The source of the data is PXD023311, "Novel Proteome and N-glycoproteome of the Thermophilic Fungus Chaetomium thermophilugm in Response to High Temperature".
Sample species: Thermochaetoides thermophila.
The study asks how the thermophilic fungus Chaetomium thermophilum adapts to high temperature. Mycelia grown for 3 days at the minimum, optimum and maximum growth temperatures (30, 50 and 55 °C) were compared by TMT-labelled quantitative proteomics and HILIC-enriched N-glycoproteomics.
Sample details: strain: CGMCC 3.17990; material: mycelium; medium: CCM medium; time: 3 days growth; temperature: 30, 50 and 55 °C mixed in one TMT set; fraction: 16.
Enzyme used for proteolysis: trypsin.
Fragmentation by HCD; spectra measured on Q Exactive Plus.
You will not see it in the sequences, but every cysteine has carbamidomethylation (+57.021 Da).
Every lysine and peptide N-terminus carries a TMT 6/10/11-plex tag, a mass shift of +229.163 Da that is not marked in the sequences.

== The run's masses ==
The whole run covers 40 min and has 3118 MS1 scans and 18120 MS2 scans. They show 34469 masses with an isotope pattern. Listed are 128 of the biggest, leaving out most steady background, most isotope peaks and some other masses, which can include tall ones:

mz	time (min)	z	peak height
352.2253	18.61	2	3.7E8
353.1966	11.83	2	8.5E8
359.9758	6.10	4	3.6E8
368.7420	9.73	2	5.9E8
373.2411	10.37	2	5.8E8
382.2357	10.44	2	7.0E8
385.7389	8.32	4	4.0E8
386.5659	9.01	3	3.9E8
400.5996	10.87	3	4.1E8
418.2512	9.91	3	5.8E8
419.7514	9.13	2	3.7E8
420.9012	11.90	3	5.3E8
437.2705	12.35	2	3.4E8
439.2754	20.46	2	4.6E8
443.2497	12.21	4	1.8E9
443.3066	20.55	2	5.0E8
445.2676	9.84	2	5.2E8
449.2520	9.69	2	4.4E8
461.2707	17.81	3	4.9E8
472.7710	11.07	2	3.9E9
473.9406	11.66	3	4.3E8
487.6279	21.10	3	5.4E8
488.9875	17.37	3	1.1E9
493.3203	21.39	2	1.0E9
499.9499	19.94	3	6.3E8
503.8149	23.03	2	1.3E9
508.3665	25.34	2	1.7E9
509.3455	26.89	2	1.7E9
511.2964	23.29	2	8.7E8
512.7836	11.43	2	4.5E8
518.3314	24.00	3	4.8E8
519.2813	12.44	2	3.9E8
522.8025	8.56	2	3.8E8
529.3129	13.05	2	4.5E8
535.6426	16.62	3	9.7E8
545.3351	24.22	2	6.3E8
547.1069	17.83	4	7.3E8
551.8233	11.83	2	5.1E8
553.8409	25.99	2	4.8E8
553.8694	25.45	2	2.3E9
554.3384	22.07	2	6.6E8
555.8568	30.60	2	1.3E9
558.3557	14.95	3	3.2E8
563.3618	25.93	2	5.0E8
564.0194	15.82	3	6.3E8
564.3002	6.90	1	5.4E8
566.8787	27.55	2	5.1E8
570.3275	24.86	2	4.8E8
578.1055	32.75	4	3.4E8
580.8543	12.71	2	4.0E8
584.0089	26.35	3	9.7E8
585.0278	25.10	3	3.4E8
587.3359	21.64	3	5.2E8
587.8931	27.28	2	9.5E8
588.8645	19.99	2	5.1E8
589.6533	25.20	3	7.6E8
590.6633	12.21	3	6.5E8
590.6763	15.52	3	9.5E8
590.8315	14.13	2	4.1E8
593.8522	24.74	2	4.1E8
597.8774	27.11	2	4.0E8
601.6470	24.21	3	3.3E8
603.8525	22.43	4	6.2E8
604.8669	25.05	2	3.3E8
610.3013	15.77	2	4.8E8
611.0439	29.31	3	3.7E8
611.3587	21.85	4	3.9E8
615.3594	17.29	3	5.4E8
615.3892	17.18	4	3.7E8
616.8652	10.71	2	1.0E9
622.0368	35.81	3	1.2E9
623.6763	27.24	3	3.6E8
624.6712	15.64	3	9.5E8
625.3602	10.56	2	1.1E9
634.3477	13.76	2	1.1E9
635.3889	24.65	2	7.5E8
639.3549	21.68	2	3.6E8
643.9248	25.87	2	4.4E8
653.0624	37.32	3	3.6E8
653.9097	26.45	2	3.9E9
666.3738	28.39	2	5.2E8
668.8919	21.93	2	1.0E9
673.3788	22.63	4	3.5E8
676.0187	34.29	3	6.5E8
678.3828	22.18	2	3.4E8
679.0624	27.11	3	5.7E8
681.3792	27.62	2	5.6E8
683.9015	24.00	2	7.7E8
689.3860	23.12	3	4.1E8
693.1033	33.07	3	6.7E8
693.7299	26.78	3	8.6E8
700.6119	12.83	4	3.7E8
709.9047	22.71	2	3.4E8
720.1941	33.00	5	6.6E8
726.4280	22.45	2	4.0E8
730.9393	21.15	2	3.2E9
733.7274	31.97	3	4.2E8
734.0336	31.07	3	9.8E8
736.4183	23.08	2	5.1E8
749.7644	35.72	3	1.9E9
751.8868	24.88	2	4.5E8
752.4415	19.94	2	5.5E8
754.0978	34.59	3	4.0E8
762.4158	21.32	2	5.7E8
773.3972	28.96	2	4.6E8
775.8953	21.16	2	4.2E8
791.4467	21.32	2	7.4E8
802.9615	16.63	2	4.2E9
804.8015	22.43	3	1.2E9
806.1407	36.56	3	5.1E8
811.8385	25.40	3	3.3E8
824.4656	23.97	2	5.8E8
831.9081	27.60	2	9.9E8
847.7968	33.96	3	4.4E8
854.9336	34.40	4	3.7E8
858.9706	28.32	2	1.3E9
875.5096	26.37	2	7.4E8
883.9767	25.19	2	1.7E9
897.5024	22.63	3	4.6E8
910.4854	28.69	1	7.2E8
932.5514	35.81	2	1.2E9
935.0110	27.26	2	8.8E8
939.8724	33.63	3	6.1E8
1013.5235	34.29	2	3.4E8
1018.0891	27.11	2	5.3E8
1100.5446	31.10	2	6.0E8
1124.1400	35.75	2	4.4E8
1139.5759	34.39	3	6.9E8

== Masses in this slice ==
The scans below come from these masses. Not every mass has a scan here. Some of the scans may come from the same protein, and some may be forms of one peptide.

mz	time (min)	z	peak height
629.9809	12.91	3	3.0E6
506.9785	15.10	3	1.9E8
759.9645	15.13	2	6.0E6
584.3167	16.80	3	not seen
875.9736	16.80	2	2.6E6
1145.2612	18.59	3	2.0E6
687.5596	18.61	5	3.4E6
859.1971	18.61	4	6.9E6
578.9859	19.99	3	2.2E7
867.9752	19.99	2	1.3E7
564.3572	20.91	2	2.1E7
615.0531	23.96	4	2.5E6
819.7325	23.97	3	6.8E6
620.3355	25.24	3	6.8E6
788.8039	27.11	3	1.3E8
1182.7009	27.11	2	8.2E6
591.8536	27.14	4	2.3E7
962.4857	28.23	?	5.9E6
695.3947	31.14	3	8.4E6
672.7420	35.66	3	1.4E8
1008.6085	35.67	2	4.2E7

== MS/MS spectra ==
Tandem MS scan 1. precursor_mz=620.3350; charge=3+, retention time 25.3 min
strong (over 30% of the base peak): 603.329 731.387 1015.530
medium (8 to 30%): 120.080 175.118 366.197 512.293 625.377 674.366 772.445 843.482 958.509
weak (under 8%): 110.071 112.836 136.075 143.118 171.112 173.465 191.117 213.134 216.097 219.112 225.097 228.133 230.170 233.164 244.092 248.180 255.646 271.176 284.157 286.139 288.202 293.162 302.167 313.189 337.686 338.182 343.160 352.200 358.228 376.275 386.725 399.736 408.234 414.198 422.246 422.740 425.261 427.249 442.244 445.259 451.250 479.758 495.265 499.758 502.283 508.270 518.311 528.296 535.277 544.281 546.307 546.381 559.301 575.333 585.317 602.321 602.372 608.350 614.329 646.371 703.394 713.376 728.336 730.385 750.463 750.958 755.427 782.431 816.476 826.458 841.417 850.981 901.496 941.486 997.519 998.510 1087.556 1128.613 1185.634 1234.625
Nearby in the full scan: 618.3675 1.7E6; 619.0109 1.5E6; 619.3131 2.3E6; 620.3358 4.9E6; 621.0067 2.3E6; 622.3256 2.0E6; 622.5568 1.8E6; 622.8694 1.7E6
Match: GASTGAGLGN[+0.9840]AFLSHIR
Posterior probability: 99%
Assigned peaks: 110.07 Imm-H, 120.08 Imm-F, 143.12 internal GL-CO, 171.11 internal GL, 175.12 y1+, 191.12 internal AF-CO, 213.13 y3++, 219.11 internal AF, 225.10 internal SH, 228.13 internal GLG, 230.17 whole tag, 244.09 internal GN[+0.9840]A, 271.18 y2-NH3+, 286.14 internal LGN[+0.9840], 288.20 y2+, 313.19 y5++, 338.18 internal LSH, 343.16 internal GLGN[+0.9840], 358.23 b2+, 386.73 y6++, 408.23 y3-NH3+, 422.25 y7++, 425.26 y3+, 427.25 b3-H2O+, 445.26 b3+, 479.76 y8++, 495.27 y4-NH3+, 499.76 y9-NH3++, 508.27 y9++, 512.29 y4+, 518.31 a4+, 528.30 b4-H2O+, 546.31 b4+, 575.33 a5+, 585.32 b5-H2O+, 603.33 b5+, 608.35 y5-NH3+, 614.33 precursor-H2O+++, 625.38 y5+, 646.37 a6+, 674.37 b6+, 703.39 a7+, 713.38 b7-H2O+, 731.39 b7+, 772.45 y6+, 826.46 b8-H2O+, 843.48 y7+, 901.50 b9+, 941.49 y8-NH3+, 958.51 y8+, 997.52 y9-H2O+, 998.51 b10-H2O+, 1015.53 y9+, 1087.56 b11+, 1128.61 y10+, 1185.63 y11+, 1234.63 b12+

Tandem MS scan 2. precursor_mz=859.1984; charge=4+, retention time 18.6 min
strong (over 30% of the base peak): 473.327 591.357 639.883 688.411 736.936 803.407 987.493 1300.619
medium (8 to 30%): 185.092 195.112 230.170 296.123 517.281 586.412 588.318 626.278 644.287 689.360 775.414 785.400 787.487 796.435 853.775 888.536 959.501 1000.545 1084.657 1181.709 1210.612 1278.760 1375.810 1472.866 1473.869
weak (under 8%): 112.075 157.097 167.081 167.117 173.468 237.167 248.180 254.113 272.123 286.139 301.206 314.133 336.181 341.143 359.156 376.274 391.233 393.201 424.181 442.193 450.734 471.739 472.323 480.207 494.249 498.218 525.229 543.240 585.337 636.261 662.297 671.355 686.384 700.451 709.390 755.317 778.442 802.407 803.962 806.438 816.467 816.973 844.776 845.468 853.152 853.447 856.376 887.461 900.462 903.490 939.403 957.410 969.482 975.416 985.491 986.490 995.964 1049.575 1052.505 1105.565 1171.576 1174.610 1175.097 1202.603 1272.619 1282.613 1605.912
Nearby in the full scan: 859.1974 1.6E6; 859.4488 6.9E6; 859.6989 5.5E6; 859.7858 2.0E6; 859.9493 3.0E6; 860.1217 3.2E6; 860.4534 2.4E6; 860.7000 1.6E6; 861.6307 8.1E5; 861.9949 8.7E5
Match: ASEATNPSPSEPSSSTTTPPPPPVTSNLPK
Posterior probability: 99%
Assigned peaks: 157.10 internal PS-CO, 167.08 internal PS-H2O, 167.12 internal PP-CO, 185.09 internal PS, 195.11 internal PP, 230.17 whole tag, 237.17 y2++, 254.11 internal SPS-H2O, 272.12 internal SPS, 296.12 internal PSE-H2O, 301.21 b1+, 314.13 internal PSE, 359.16 internal PSSS, 376.27 y1+, 391.23 internal PPPV, 473.33 y2+, 498.22 internal PSPSE, 517.28 b3+, 585.34 internal PPPPPV, 586.41 y3+, 588.32 b4+, 591.36 y9++, 639.88 y10++, 671.36 b5-H2O+, 688.41 y11++, 689.36 b5+, 700.45 y4+, 736.94 y12++, 775.41 a6+, 785.40 b6-H2O+, 787.49 y5+, 803.41 b6+, 888.54 y6+, 900.46 b7+, 959.50 a8+, 969.48 b8-H2O+, 987.49 b8+, 1084.66 y8+, 1171.58 b10+, 1181.71 y9+, 1272.62 a11+, 1278.76 y10+, 1282.61 b11-H2O+, 1300.62 b11+, 1375.81 y11+, 1472.87 y12+, 1473.87 y12+ M+1

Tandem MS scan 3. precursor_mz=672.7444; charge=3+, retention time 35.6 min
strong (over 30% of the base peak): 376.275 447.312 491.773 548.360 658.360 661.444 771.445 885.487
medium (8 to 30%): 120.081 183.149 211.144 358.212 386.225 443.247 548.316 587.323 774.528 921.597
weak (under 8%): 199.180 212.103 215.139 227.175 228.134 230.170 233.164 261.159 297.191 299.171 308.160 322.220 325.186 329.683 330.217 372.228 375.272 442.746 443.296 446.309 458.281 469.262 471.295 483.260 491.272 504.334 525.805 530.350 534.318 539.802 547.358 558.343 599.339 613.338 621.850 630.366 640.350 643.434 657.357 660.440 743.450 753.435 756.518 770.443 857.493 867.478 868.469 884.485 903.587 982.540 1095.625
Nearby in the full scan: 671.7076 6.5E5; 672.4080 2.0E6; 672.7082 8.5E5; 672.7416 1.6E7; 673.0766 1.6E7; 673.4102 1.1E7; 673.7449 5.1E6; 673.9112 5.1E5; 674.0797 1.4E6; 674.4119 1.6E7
Match: EVEAINPLFLLTAK
Posterior probability: 99%
Assigned peaks: 120.08 Imm-F, 183.15 internal PL-CO, 199.18 internal LL-CO, 211.14 internal PL, 212.10 internal NP, 215.14 internal LT, 227.18 internal LL, 228.13 internal IN, 230.17 whole tag, 233.16 internal LF-CO, 261.16 internal LF, 299.17 internal AIN, 322.22 y4-H2O++, 325.19 internal INP, 358.21 internal PLF, 376.28 y1+, 447.31 y2+, 458.28 b2+, 471.30 internal PLFL, 530.35 y3-H2O+, 548.36 y3+, 587.32 b3+, 630.37 a4+, 640.35 b4-H2O+, 643.43 y4-H2O+, 658.36 b4+, 661.44 y4+, 743.45 a5+, 753.44 b5-H2O+, 756.52 y5-H2O+, 771.45 b5+, 774.53 y5+, 857.49 a6+, 867.48 b6-H2O+, 868.47 b6-NH3+, 885.49 b6+, 903.59 y6-H2O+, 921.60 y6+, 982.54 b7+, 1095.63 b8+

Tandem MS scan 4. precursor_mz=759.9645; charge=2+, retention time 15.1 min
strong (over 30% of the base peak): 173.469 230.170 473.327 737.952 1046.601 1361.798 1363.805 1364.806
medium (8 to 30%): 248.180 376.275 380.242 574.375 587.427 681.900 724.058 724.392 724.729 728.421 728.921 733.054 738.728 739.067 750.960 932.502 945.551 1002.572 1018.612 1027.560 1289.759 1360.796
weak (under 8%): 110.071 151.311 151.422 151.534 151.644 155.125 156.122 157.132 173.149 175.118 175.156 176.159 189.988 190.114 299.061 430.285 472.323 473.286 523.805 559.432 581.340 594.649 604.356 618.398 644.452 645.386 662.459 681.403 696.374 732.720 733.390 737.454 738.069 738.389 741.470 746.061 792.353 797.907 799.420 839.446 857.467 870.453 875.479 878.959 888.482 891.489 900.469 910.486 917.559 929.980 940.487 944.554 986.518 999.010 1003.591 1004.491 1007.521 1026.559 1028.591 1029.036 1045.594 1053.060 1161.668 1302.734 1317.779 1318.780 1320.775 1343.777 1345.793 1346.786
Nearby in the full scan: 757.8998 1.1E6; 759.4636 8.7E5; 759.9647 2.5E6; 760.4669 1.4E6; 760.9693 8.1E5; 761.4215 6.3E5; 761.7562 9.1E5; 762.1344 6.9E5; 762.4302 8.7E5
Match: KGDWTPK
Posterior probability: 95%
Assigned peaks: 230.17 whole tag, 376.28 y1+, 473.29 b4++, 473.33 y2+, 523.81 b5++, 559.43 a1+, 574.38 y3+, 587.43 b1+, 644.45 b2+, 741.47 b3-H2O+, 750.96 precursor-H2O++, 857.47 y5-H2O+, 875.48 y5+, 917.56 a4+, 932.50 y6+, 945.55 b4+, 1018.61 a5+, 1028.59 b5-H2O+, 1046.60 b5+

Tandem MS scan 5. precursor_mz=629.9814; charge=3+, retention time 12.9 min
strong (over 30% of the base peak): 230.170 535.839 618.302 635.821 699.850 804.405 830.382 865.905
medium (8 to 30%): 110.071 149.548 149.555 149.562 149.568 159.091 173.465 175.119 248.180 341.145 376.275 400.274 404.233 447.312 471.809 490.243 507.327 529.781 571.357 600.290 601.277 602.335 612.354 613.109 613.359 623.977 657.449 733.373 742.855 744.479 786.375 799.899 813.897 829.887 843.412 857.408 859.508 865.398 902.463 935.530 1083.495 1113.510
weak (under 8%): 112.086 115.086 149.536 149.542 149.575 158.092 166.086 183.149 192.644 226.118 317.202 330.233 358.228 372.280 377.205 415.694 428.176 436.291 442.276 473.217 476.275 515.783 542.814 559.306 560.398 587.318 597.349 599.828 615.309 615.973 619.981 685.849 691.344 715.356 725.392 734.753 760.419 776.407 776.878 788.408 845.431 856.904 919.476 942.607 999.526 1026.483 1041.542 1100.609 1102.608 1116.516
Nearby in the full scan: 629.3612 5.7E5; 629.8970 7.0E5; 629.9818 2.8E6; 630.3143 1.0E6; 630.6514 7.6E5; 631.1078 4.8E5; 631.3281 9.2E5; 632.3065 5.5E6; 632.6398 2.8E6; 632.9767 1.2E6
Match: SSPTWGGRPDQPMSR
Posterior probability: 99%
Assigned peaks: 112.09 Imm-R-NH3, 158.09 y1-NH3+, 159.09 Imm-W, 175.12 y1+, 226.12 internal QP, 230.17 whole tag, 317.20 b1+, 341.15 internal PDQ, 404.23 b2+, 415.69 y7++, 473.22 y4-NH3+, 490.24 y4+, 529.78 b8++, 600.29 y5-H2O+, 601.28 y5-NH3+, 602.34 b4+, 618.30 y5+, 623.98 precursor-H2O+++, 635.82 b10++, 691.34 b11-NH3++, 699.85 b11++, 742.86 y13++, 760.42 a5+, 786.38 y14++, 788.41 b5+, 813.90 b13++, 830.38 y7+, 845.43 b6+, 857.41 b14++, 1026.48 y9-NH3+, 1083.50 y10-NH3+

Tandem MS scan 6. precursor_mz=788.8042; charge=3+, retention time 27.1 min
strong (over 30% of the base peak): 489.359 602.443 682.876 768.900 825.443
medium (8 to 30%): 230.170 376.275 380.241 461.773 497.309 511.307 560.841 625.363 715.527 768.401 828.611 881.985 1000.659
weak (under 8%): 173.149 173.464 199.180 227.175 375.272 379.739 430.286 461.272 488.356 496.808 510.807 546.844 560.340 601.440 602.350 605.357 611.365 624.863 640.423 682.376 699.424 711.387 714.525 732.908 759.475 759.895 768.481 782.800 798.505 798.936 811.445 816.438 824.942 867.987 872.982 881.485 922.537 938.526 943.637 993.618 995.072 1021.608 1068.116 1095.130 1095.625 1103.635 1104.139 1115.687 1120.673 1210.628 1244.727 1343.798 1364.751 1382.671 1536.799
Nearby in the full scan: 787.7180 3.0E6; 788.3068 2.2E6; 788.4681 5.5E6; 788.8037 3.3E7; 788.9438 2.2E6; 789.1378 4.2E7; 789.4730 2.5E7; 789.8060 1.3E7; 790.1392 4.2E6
Match: GKDYVVEDGDILLIK
Posterior probability: 99%
Assigned peaks: 199.18 internal IL-CO, 227.18 internal IL, 230.17 whole tag, 376.28 y1+, 380.24 b3++, 461.77 b4++, 489.36 y2+, 511.31 b5++, 560.84 b6++, 602.44 y3+, 625.36 b7++, 682.88 b8++, 711.39 b9++, 715.53 y4+, 759.48 b3+, 759.90 b10-H2O++, 768.90 b10++, 782.80 precursor-H2O+++, 816.44 b11-H2O++, 825.44 b11++, 828.61 y5+, 872.98 b12-H2O++, 881.99 b12++, 922.54 b4+, 938.53 b13++, 943.64 y6+, 993.62 a5+, 995.07 b14++, 1000.66 y7+, 1021.61 b5+, 1115.69 y8+, 1120.67 b6+, 1244.73 y9+, 1343.80 y10+, 1364.75 b8+, 1536.80 b10+

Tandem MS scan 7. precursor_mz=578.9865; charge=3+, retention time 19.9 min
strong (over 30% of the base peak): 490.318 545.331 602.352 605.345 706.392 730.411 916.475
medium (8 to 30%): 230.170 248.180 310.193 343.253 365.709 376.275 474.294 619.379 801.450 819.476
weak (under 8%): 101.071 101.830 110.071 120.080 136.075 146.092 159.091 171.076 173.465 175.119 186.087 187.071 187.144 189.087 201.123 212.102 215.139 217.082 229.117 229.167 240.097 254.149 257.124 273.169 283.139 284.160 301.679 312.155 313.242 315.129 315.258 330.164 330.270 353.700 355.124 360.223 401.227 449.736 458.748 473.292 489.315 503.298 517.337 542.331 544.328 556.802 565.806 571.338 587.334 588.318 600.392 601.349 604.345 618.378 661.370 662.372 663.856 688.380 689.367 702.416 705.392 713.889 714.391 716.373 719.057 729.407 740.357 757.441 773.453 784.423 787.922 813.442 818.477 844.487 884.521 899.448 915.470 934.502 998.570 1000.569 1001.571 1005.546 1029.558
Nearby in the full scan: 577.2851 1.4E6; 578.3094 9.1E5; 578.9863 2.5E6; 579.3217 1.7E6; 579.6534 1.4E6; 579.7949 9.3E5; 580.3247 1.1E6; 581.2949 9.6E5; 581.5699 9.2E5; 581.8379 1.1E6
Match: IMAGQADLTDNK
Posterior probability: 99%
Assigned peaks: 101.07 Imm-Q, 186.09 internal GQ, 187.07 internal AD, 187.14 internal LT-CO, 189.09 internal TD-CO, 201.12 internal DL-CO, 215.14 internal LT, 217.08 internal TD, 229.12 internal DL, 230.17 whole tag, 257.12 internal AGQ, 312.16 internal DLT-H2O, 315.13 internal QAD, 315.26 a1+, 330.16 internal DLT, 343.25 b1+, 353.70 y4++, 376.28 y1+, 458.75 y6-H2O++, 473.29 y2-NH3+, 474.29 b2+, 490.32 y2+, 517.34 a3+, 545.33 b3+, 587.33 y3-H2O+, 588.32 y3-NH3+, 602.35 b4+, 605.35 y3+, 688.38 y4-H2O+, 689.37 y4-NH3+, 702.42 a5+, 706.39 y4+, 730.41 b5+, 773.45 a6+, 784.42 b6-NH3+, 801.45 b6+, 819.48 y5+, 899.45 b7-NH3+, 916.48 b7+, 934.50 y6+, 1005.55 y7+, 1029.56 b8+

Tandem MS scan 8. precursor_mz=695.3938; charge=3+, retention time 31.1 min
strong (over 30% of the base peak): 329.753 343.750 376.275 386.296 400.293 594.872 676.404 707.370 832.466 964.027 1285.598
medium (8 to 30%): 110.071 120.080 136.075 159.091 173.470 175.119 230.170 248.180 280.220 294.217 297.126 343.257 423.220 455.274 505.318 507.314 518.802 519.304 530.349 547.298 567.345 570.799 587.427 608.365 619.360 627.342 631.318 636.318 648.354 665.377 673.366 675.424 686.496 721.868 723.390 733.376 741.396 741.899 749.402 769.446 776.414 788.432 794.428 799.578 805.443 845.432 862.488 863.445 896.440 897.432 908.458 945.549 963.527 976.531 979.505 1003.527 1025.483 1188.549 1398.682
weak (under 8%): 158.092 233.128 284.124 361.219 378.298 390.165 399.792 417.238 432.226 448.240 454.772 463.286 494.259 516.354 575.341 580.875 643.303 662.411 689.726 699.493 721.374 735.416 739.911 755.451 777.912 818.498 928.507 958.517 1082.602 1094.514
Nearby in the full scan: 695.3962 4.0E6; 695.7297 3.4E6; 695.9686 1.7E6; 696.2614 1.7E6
Match: KVLPYEYWWSVR
Posterior probability: 99%
Assigned peaks: 136.08 Imm-Y, 158.09 y1-NH3+, 159.09 Imm-W, 175.12 y1+, 230.17 whole tag, 294.22 b1++, 343.75 b2++, 361.22 y3+, 390.17 internal PYE, 400.29 b3++, 530.35 b5++, 547.30 y4+, 587.43 b1+, 594.87 b6++, 643.30 y9++, 676.40 b7++, 686.50 b2+, 733.38 y5+, 769.45 b8++, 799.58 b3+, 862.49 b9++, 896.44 y6+, 1025.48 y7+, 1188.55 y8+, 1285.60 y9+, 1398.68 y10+

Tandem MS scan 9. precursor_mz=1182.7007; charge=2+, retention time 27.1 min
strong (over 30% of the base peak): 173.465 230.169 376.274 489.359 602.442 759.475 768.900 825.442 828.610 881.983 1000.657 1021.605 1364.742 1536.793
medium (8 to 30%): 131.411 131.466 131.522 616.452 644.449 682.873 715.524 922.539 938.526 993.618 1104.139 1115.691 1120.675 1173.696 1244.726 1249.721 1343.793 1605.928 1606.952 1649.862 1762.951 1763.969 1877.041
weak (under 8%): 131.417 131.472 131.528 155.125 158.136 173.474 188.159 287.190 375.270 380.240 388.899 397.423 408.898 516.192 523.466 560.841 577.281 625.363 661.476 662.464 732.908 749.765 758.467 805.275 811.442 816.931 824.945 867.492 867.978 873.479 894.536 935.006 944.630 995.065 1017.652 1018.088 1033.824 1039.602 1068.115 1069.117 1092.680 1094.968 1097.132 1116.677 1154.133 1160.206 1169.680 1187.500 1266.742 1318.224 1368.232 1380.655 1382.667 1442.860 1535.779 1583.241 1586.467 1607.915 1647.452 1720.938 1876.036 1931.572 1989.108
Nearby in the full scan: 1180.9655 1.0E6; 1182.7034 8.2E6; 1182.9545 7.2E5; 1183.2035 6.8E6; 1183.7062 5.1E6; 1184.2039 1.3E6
The same neutral mass as scan 6, in a different charge state and at about the same time. Shared peaks include scan 6's y2+, y3+, y4+, y5+, y7+, y8+, y9+ and y10+.
Match: GKDYVVEDGDILLIK
Posterior probability: 99%
Assigned peaks: 230.17 whole tag, 287.19 b1+, 376.27 y1+, 489.36 y2+, 602.44 y3+, 616.45 a2+, 625.36 b7++, 644.45 b2+, 682.87 b8++, 715.52 y4+, 759.48 b3+, 768.90 b10++, 816.93 b11-NH3++, 825.44 b11++, 828.61 y5+, 873.48 b12-NH3++, 881.98 b12++, 894.54 a4+, 922.54 b4+, 938.53 b13++, 995.07 b14++, 1000.66 y7+, 1021.61 b5+, 1039.60 y14++, 1092.68 a6+, 1115.69 y8+, 1120.68 b6+, 1173.70 precursor-H2O++, 1244.73 y9+, 1249.72 b7+, 1343.79 y10+, 1364.74 b8+, 1442.86 y11+, 1536.79 b10+, 1605.93 y12+, 1649.86 b11+, 1720.94 y13+, 1762.95 b12+, 1763.97 b12+ M+1, 1876.04 b13+, 1877.04 b13+ M+1, 1989.11 b14+

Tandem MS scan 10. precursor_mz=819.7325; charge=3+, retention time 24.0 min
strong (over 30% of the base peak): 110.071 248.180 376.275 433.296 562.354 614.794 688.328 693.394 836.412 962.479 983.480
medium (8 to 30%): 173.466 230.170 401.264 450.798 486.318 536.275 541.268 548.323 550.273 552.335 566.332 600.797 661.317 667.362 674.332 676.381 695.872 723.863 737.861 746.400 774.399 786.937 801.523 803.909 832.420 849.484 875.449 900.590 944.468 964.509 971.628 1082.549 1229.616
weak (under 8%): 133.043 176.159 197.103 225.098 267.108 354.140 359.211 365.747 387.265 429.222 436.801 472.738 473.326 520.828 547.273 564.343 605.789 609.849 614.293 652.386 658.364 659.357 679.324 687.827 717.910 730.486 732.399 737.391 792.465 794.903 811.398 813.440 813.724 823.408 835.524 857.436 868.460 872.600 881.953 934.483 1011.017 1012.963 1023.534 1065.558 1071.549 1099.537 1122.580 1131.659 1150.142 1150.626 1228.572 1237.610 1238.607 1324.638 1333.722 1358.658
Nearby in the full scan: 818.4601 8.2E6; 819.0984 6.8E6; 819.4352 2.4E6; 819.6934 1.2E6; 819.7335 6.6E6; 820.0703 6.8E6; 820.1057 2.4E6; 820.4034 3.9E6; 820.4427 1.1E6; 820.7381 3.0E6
Match: EGMNLTSHEFVFCQDGK
Posterior probability: 99%
Assigned peaks: 110.07 Imm-H, 133.04 Imm-C(cam), 197.10 internal SH-CO, 225.10 internal SH, 230.17 whole tag, 267.11 internal HE, 354.14 internal SHE, 359.21 b1+, 376.28 y1+, 433.30 y2+, 541.27 b8-H2O++, 547.27 b3+, 548.32 y3+, 550.27 b8++, 605.79 b9-H2O++, 614.79 b9++, 659.36 y4-NH3+, 661.32 b4+, 676.38 y4+, 679.32 b10-H2O++, 688.33 b10++, 737.86 b11++, 774.40 b5+, 811.40 b12++, 813.72 precursor-H2O+++, 836.41 y5+, 857.44 b6-H2O+, 875.45 b6+, 934.48 a7+, 944.47 b7-H2O+, 962.48 b7+, 983.48 y6+, 1012.96 b15++, 1071.55 a8+, 1082.55 y7+, 1099.54 b8+, 1228.57 b9+, 1229.62 y8+, 1358.66 y9+

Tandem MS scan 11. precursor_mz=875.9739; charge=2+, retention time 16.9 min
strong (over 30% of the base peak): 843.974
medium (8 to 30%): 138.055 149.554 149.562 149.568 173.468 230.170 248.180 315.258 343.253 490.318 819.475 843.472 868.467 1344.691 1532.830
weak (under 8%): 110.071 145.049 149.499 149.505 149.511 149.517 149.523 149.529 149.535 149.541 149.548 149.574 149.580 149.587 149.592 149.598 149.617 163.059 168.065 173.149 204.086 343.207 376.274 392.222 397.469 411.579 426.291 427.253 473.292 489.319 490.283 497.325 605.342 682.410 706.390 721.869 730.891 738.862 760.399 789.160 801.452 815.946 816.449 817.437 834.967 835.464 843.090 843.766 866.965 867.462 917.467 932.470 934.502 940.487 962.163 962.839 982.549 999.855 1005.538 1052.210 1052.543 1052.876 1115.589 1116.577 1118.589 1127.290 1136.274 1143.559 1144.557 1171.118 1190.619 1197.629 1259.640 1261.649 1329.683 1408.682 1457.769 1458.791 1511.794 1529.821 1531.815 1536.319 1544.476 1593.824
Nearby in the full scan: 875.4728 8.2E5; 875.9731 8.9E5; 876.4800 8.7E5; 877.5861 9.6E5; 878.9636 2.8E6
Against scan 7, the neutral mass is about 16.00 Da heavier. The peaks in common include that scan's b1+, y1+, y2+, y3+, y4+, y5+, y6+ and y7+. Shifted by that mass: that scan's b2+ to 490.28, b6+ to 817.44, b7+ to 932.47.
Match: IM[+15.9949]AGQADLTDNK
Posterior probability: 99%
Assigned peaks: 230.17 whole tag, 315.26 a1+, 343.25 b1+, 376.27 y1+, 426.29 b2-CH4SO+, 473.29 y2-NH3+, 490.28 b2+, 490.32 y2+, 497.33 b3-CH4SO+, 605.34 y3+, 682.41 b5-CH4SO+, 706.39 y4+, 817.44 b6+, 819.48 y5+, 843.97 precursor-CH4SO++, 866.97 precursor-H2O++, 867.46 precursor-NH3++, 868.47 b7-CH4SO+, 917.47 y6-NH3+, 932.47 b7+, 934.50 y6+, 1005.54 y7+, 1115.59 y8-H2O+, 1116.58 y8-NH3+, 1190.62 y9+, 1197.63 b10-CH4SO+, 1344.69 y11-CH4SO+, 1408.68 y11+

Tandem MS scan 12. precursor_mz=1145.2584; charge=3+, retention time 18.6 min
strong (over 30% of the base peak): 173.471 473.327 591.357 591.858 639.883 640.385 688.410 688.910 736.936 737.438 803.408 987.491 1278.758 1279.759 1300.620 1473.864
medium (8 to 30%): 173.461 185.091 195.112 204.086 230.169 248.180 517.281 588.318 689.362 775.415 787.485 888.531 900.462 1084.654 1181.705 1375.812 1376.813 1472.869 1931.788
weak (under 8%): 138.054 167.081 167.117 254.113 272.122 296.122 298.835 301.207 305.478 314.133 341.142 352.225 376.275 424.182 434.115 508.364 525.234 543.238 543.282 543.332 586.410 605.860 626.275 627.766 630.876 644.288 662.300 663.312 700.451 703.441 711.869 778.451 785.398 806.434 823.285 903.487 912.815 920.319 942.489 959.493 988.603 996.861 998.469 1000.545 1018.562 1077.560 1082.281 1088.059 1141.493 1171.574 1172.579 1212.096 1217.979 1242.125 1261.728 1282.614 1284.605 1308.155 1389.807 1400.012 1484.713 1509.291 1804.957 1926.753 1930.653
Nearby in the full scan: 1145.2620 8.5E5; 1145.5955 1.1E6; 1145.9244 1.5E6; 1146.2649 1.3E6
The same neutral mass as scan 2, in a different charge state and at about the same time. Recurring here: scan 2's y9+, y9++, y10+, y10++, y11+, y11++, y12+ and y12++.
Match: ASEATNPSPSEPSSSTTTPPPPPVTSNLPK
Posterior probability: 99%
Assigned peaks: 167.08 internal PS-H2O, 167.12 internal PP-CO, 185.09 internal PS, 195.11 internal PP, 230.17 whole tag, 254.11 internal SPS-H2O, 272.12 internal SPS, 296.12 internal PSE-H2O, 301.21 b1+, 314.13 internal PSE, 376.28 y1+, 473.33 y2+, 517.28 b3+, 586.41 y3+, 588.32 b4+, 591.36 y9++, 591.86 y9++ M+1, 630.88 y10-H2O++, 639.88 y10++, 640.39 y10++ M+1, 688.41 y11++, 688.91 y11++ M+1, 689.36 b5+, 700.45 y4+, 736.94 y12++, 737.44 y12++ M+1, 775.42 a6+, 778.45 y13-H2O++, 785.40 b6-H2O+, 787.49 y5+, 803.41 b6+, 888.53 y6+, 900.46 b7+, 959.49 a8+, 987.49 b8+, 1084.65 y8+, 1171.57 b10+, 1172.58 b10+ M+1, 1181.71 y9+, 1261.73 y10-NH3+, 1278.76 y10+, 1279.76 y10+ M+1, 1282.61 b11-H2O+, 1300.62 b11+, 1375.81 y11+, 1376.81 y11+ M+1, 1472.87 y12+, 1473.86 y12+ M+1, 1484.71 b13+

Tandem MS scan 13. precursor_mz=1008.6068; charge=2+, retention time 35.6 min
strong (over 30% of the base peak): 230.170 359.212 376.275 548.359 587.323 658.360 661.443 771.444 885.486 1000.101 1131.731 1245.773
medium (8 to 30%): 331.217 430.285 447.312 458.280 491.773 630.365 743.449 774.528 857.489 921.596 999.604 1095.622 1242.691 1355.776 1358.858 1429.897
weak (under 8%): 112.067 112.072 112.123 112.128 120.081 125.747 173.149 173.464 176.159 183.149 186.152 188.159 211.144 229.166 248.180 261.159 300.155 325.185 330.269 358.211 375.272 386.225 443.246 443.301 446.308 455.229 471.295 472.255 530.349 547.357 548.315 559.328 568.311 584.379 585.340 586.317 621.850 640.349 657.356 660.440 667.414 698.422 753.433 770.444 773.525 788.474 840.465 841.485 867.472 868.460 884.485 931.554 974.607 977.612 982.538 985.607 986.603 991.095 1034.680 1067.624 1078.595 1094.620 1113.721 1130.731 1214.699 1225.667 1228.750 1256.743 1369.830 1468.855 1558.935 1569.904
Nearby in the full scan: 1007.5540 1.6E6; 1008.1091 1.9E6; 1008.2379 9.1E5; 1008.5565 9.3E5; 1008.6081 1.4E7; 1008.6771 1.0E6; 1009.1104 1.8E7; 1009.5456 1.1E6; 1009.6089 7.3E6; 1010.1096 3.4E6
Same neutral mass as scan 3, in a different charge state and at about the same time. Shared peaks include scan 3's b7+, b8+, y1+, y2+, y3+, y4+, y5+ and y6+.
Match: EVEAINPLFLLTAK
Posterior probability: 99%
Assigned peaks: 120.08 Imm-F, 183.15 internal PL-CO, 211.14 internal PL, 230.17 whole tag, 261.16 internal LF, 300.16 internal VEA, 325.19 internal INP, 331.22 a1+, 358.21 internal PLF, 359.21 b1+, 376.28 y1+, 430.29 a2+, 447.31 y2+, 458.28 b2+, 471.30 internal PLFL, 472.26 internal NPLF, 530.35 y3-H2O+, 548.36 y3+, 559.33 a3+, 584.38 internal PLFLL, 587.32 b3+, 630.37 a4+, 640.35 b4-H2O+, 658.36 b4+, 661.44 y4+, 743.45 a5+, 753.43 b5-H2O+, 771.44 b5+, 774.53 y5+, 857.49 a6+, 867.47 b6-H2O+, 868.46 b6-NH3+, 885.49 b6+, 921.60 y6+, 982.54 b7+, 999.60 precursor-H2O++, 1000.10 precursor-NH3++, 1034.68 y7+, 1067.62 a8+, 1078.60 b8-NH3+, 1095.62 b8+, 1113.72 y8-H2O+, 1131.73 y8+, 1214.70 a9+, 1225.67 b9-NH3+, 1228.75 y9-NH3+, 1242.69 b9+, 1245.77 y9+, 1355.78 b10+, 1358.86 y10+, 1429.90 y11+, 1468.86 b11+, 1558.94 y12+, 1569.90 b12+

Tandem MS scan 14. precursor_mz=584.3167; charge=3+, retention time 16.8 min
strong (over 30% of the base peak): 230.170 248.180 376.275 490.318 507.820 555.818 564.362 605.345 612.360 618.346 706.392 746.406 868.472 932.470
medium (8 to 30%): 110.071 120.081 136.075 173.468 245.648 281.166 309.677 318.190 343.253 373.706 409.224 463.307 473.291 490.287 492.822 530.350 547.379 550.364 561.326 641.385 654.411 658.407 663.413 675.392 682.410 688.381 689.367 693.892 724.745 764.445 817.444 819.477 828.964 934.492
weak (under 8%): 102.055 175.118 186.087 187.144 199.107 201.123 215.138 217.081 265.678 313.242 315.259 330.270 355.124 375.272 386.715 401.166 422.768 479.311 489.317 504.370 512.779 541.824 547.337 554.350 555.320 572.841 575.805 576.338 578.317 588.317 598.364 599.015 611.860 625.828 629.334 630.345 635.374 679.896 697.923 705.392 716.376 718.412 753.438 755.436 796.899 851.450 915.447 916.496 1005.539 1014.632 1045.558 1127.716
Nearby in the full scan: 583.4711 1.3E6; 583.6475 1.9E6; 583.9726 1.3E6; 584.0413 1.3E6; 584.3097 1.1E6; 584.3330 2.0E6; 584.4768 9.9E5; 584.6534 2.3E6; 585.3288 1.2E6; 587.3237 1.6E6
Same neutral mass as scan 11, in a different charge state and at about the same time. Shared peaks include that scan's b6+, b7+, y1+, y2+, y3+, y4+, y5+ and y7+.
Match: IM[+15.9949]AGQADLTDNK
Posterior probability: 99%
Assigned peaks: 186.09 internal GQ, 187.14 internal LT-CO, 215.14 internal LT, 217.08 internal TD, 230.17 whole tag, 315.26 a1+, 343.25 b1+, 376.28 y1+, 473.29 y2-NH3+, 490.29 b2+, 490.32 y2+, 554.35 b4-CH4SO+, 561.33 b3+, 578.32 precursor-H2O+++, 588.32 y3-NH3+, 605.35 y3+, 618.35 b4+, 682.41 b5-CH4SO+, 688.38 y4-H2O+, 689.37 y4-NH3+, 706.39 y4+, 718.41 a5+, 746.41 b5+, 817.44 b6+, 819.48 y5+, 868.47 b7-CH4SO+, 915.45 b7-NH3+, 916.50 y6-H2O+, 932.47 b7+, 1005.54 y7+, 1045.56 b8+

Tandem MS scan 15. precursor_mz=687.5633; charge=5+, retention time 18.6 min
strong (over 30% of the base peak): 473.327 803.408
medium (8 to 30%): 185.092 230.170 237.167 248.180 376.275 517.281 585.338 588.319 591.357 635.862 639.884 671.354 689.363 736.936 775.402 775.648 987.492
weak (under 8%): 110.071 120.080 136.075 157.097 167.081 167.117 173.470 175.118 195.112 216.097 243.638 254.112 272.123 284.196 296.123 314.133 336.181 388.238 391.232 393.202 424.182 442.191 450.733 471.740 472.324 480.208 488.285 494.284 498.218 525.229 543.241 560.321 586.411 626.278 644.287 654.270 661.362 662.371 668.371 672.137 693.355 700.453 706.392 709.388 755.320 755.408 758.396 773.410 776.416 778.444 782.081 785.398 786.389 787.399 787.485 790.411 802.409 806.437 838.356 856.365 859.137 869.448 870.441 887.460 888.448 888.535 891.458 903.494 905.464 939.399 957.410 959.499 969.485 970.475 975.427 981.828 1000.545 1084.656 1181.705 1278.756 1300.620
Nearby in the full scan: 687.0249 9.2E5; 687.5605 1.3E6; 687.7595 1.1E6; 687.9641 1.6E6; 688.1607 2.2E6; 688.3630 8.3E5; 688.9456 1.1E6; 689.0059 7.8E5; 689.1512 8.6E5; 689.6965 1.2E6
The same neutral mass as scan 2, at another charge and at about the same time. Shared peaks include that scan's y5+, y6+, y8+, y9+, y9++, y10+, y10++ and y12++.
Match: ASEATNPSPSEPSSSTTTPPPPPVTSNLPK
Posterior probability: 90%
Assigned peaks: 157.10 internal PS-CO, 167.08 internal PS-H2O, 167.12 internal PP-CO, 185.09 internal PS, 195.11 internal PP, 216.10 internal TN, 230.17 whole tag, 237.17 y2++, 254.11 internal SPS-H2O, 272.12 internal SPS, 296.12 internal PSE-H2O, 314.13 internal PSE, 376.28 y1+, 388.24 b2+, 391.23 internal PPPV, 473.33 y2+, 488.29 internal PPPPV, 498.22 internal PSPSE, 517.28 b3+, 560.32 a4+, 585.34 internal PPPPPV, 586.41 y3+, 588.32 b4+, 591.36 y9++, 639.88 y10++, 671.35 b5-H2O+, 689.36 b5+, 700.45 y4+, 736.94 y12++, 785.40 b6-H2O+, 787.49 y5+, 803.41 b6+, 888.54 y6+, 959.50 a8+, 969.49 b8-H2O+, 987.49 b8+, 1084.66 y8+, 1181.71 y9+, 1278.76 y10+, 1300.62 b11+

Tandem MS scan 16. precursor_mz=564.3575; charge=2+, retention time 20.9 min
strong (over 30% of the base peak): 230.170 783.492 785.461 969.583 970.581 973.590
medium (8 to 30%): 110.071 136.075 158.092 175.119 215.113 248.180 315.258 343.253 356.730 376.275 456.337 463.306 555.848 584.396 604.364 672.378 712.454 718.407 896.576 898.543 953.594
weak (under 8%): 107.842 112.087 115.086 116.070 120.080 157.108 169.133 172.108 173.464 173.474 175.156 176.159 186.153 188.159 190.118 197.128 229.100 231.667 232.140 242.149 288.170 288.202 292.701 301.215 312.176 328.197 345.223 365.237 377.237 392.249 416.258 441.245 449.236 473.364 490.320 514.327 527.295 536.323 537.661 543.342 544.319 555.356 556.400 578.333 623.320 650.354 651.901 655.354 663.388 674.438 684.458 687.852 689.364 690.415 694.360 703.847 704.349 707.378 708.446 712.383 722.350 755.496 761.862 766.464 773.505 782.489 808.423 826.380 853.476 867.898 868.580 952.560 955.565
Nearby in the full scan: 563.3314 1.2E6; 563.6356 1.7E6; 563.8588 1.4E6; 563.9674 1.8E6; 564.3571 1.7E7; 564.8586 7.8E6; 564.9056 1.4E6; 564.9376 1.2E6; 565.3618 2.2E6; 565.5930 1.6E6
Match: LLQQAIGR
Posterior probability: 99%
Assigned peaks: 112.09 Imm-R-NH3, 157.11 y1-H2O+, 158.09 y1-NH3+, 175.12 y1+, 215.11 y2-NH3+, 230.17 whole tag, 232.14 y2+, 242.15 internal AIG, 315.26 a1+, 328.20 y3-NH3+, 343.25 b1+, 345.22 y3+, 416.26 y4+, 441.25 internal LQQA, 456.34 b2+, 527.30 y5-NH3+, 544.32 y5+, 555.36 precursor-H2O++, 555.85 precursor-NH3++, 556.40 a3+, 584.40 b3+, 655.35 y6-NH3+, 672.38 y6+, 684.46 a4+, 712.45 b4+, 755.50 a5+, 766.46 b5-NH3+, 783.49 b5+, 785.46 y7+, 868.58 a6+, 896.58 b6+, 953.59 b7+
Another precursor seems to contribute: FINNYTEDSK (3+, m/z 563.63): 376.28 y1+, 463.31 y2+, 490.32 b2+, 578.33 y3+, 604.36 b3+, 707.38 y4+, 718.41 b4+, 808.42 y5+

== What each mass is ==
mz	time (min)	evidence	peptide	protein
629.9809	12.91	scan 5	SSPTWGGRPDQPMSR	Alpha,alpha-trehalose phosphate synthase subunit-like protein (G0SC30)
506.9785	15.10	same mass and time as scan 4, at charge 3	KGDWTPK	Obg-like ATPase 1 (G0SDX2)
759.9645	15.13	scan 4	KGDWTPK	Obg-like ATPase 1 (G0SDX2)
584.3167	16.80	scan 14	IM[+15.9949]AGQADLTDNK	Large ribosomal subunit protein mL46 (G0S6B2)
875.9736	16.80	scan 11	IM[+15.9949]AGQADLTDNK	Large ribosomal subunit protein mL46 (G0S6B2)
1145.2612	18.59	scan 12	ASEATNPSPSEPSSSTTTPPPPPVTSNLPK	Large ribosomal subunit protein mL46 (G0S6B2)
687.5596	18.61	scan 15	ASEATNPSPSEPSSSTTTPPPPPVTSNLPK	Large ribosomal subunit protein mL46 (G0S6B2)
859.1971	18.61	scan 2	ASEATNPSPSEPSSSTTTPPPPPVTSNLPK	Large ribosomal subunit protein mL46 (G0S6B2)
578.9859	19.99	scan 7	IMAGQADLTDNK	Large ribosomal subunit protein mL46 (G0S6B2)
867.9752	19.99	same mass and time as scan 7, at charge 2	IMAGQADLTDNK	Large ribosomal subunit protein mL46 (G0S6B2)
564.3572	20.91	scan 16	LLQQAIGR	Alpha,alpha-trehalose phosphate synthase subunit-like protein (G0SC30)
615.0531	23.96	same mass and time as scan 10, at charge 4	EGMNLTSHEFVFCQDGK	Alpha,alpha-trehalose phosphate synthase subunit-like protein (G0SC30)
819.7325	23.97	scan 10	EGMNLTSHEFVFCQDGK	Alpha,alpha-trehalose phosphate synthase subunit-like protein (G0SC30)
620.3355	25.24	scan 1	GASTGAGLGN[+0.9840]AFLSHIR	Obg-like ATPase 1 (G0SDX2)
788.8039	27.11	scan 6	GKDYVVEDGDILLIK	Obg-like ATPase 1 (G0SDX2)
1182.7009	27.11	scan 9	GKDYVVEDGDILLIK	Obg-like ATPase 1 (G0SDX2)
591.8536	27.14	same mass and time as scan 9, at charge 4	GKDYVVEDGDILLIK	Obg-like ATPase 1 (G0SDX2)
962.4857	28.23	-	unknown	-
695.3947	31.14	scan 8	KVLPYEYWWSVR	Large ribosomal subunit protein mL46 (G0S6B2)
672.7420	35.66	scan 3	EVEAINPLFLLTAK	Obg-like ATPase 1 (G0SDX2)
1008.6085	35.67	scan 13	EVEAINPLFLLTAK	Obg-like ATPase 1 (G0SDX2)

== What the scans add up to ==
- Scans 1, 3, 4, 6, 9 and 13: 4 peptides of Obg-like ATPase 1 (CTHT_0053310, G0SDX2, Chaetomium thermophilum). These scans cover residues 236-252, 342-362 and 511-525 of its 594 residues.
- Scans 2, 7, 8, 11, 12, 14 and 15: 3 peptides of Large ribosomal subunit protein mL46 (CTHT_0026130, G0S6B2, Chaetomium thermophilum). These scans cover residues 71-100, 344-355 and 371-382 of its 388 residues.
- Scans 5, 10 and 16: 3 peptides of Alpha,alpha-trehalose phosphate synthase subunit-like protein (CTHT_0055710, G0SC30, Chaetomium thermophilum). These scans cover residues 99-113, 128-135 and 517-533 of its 905 residues.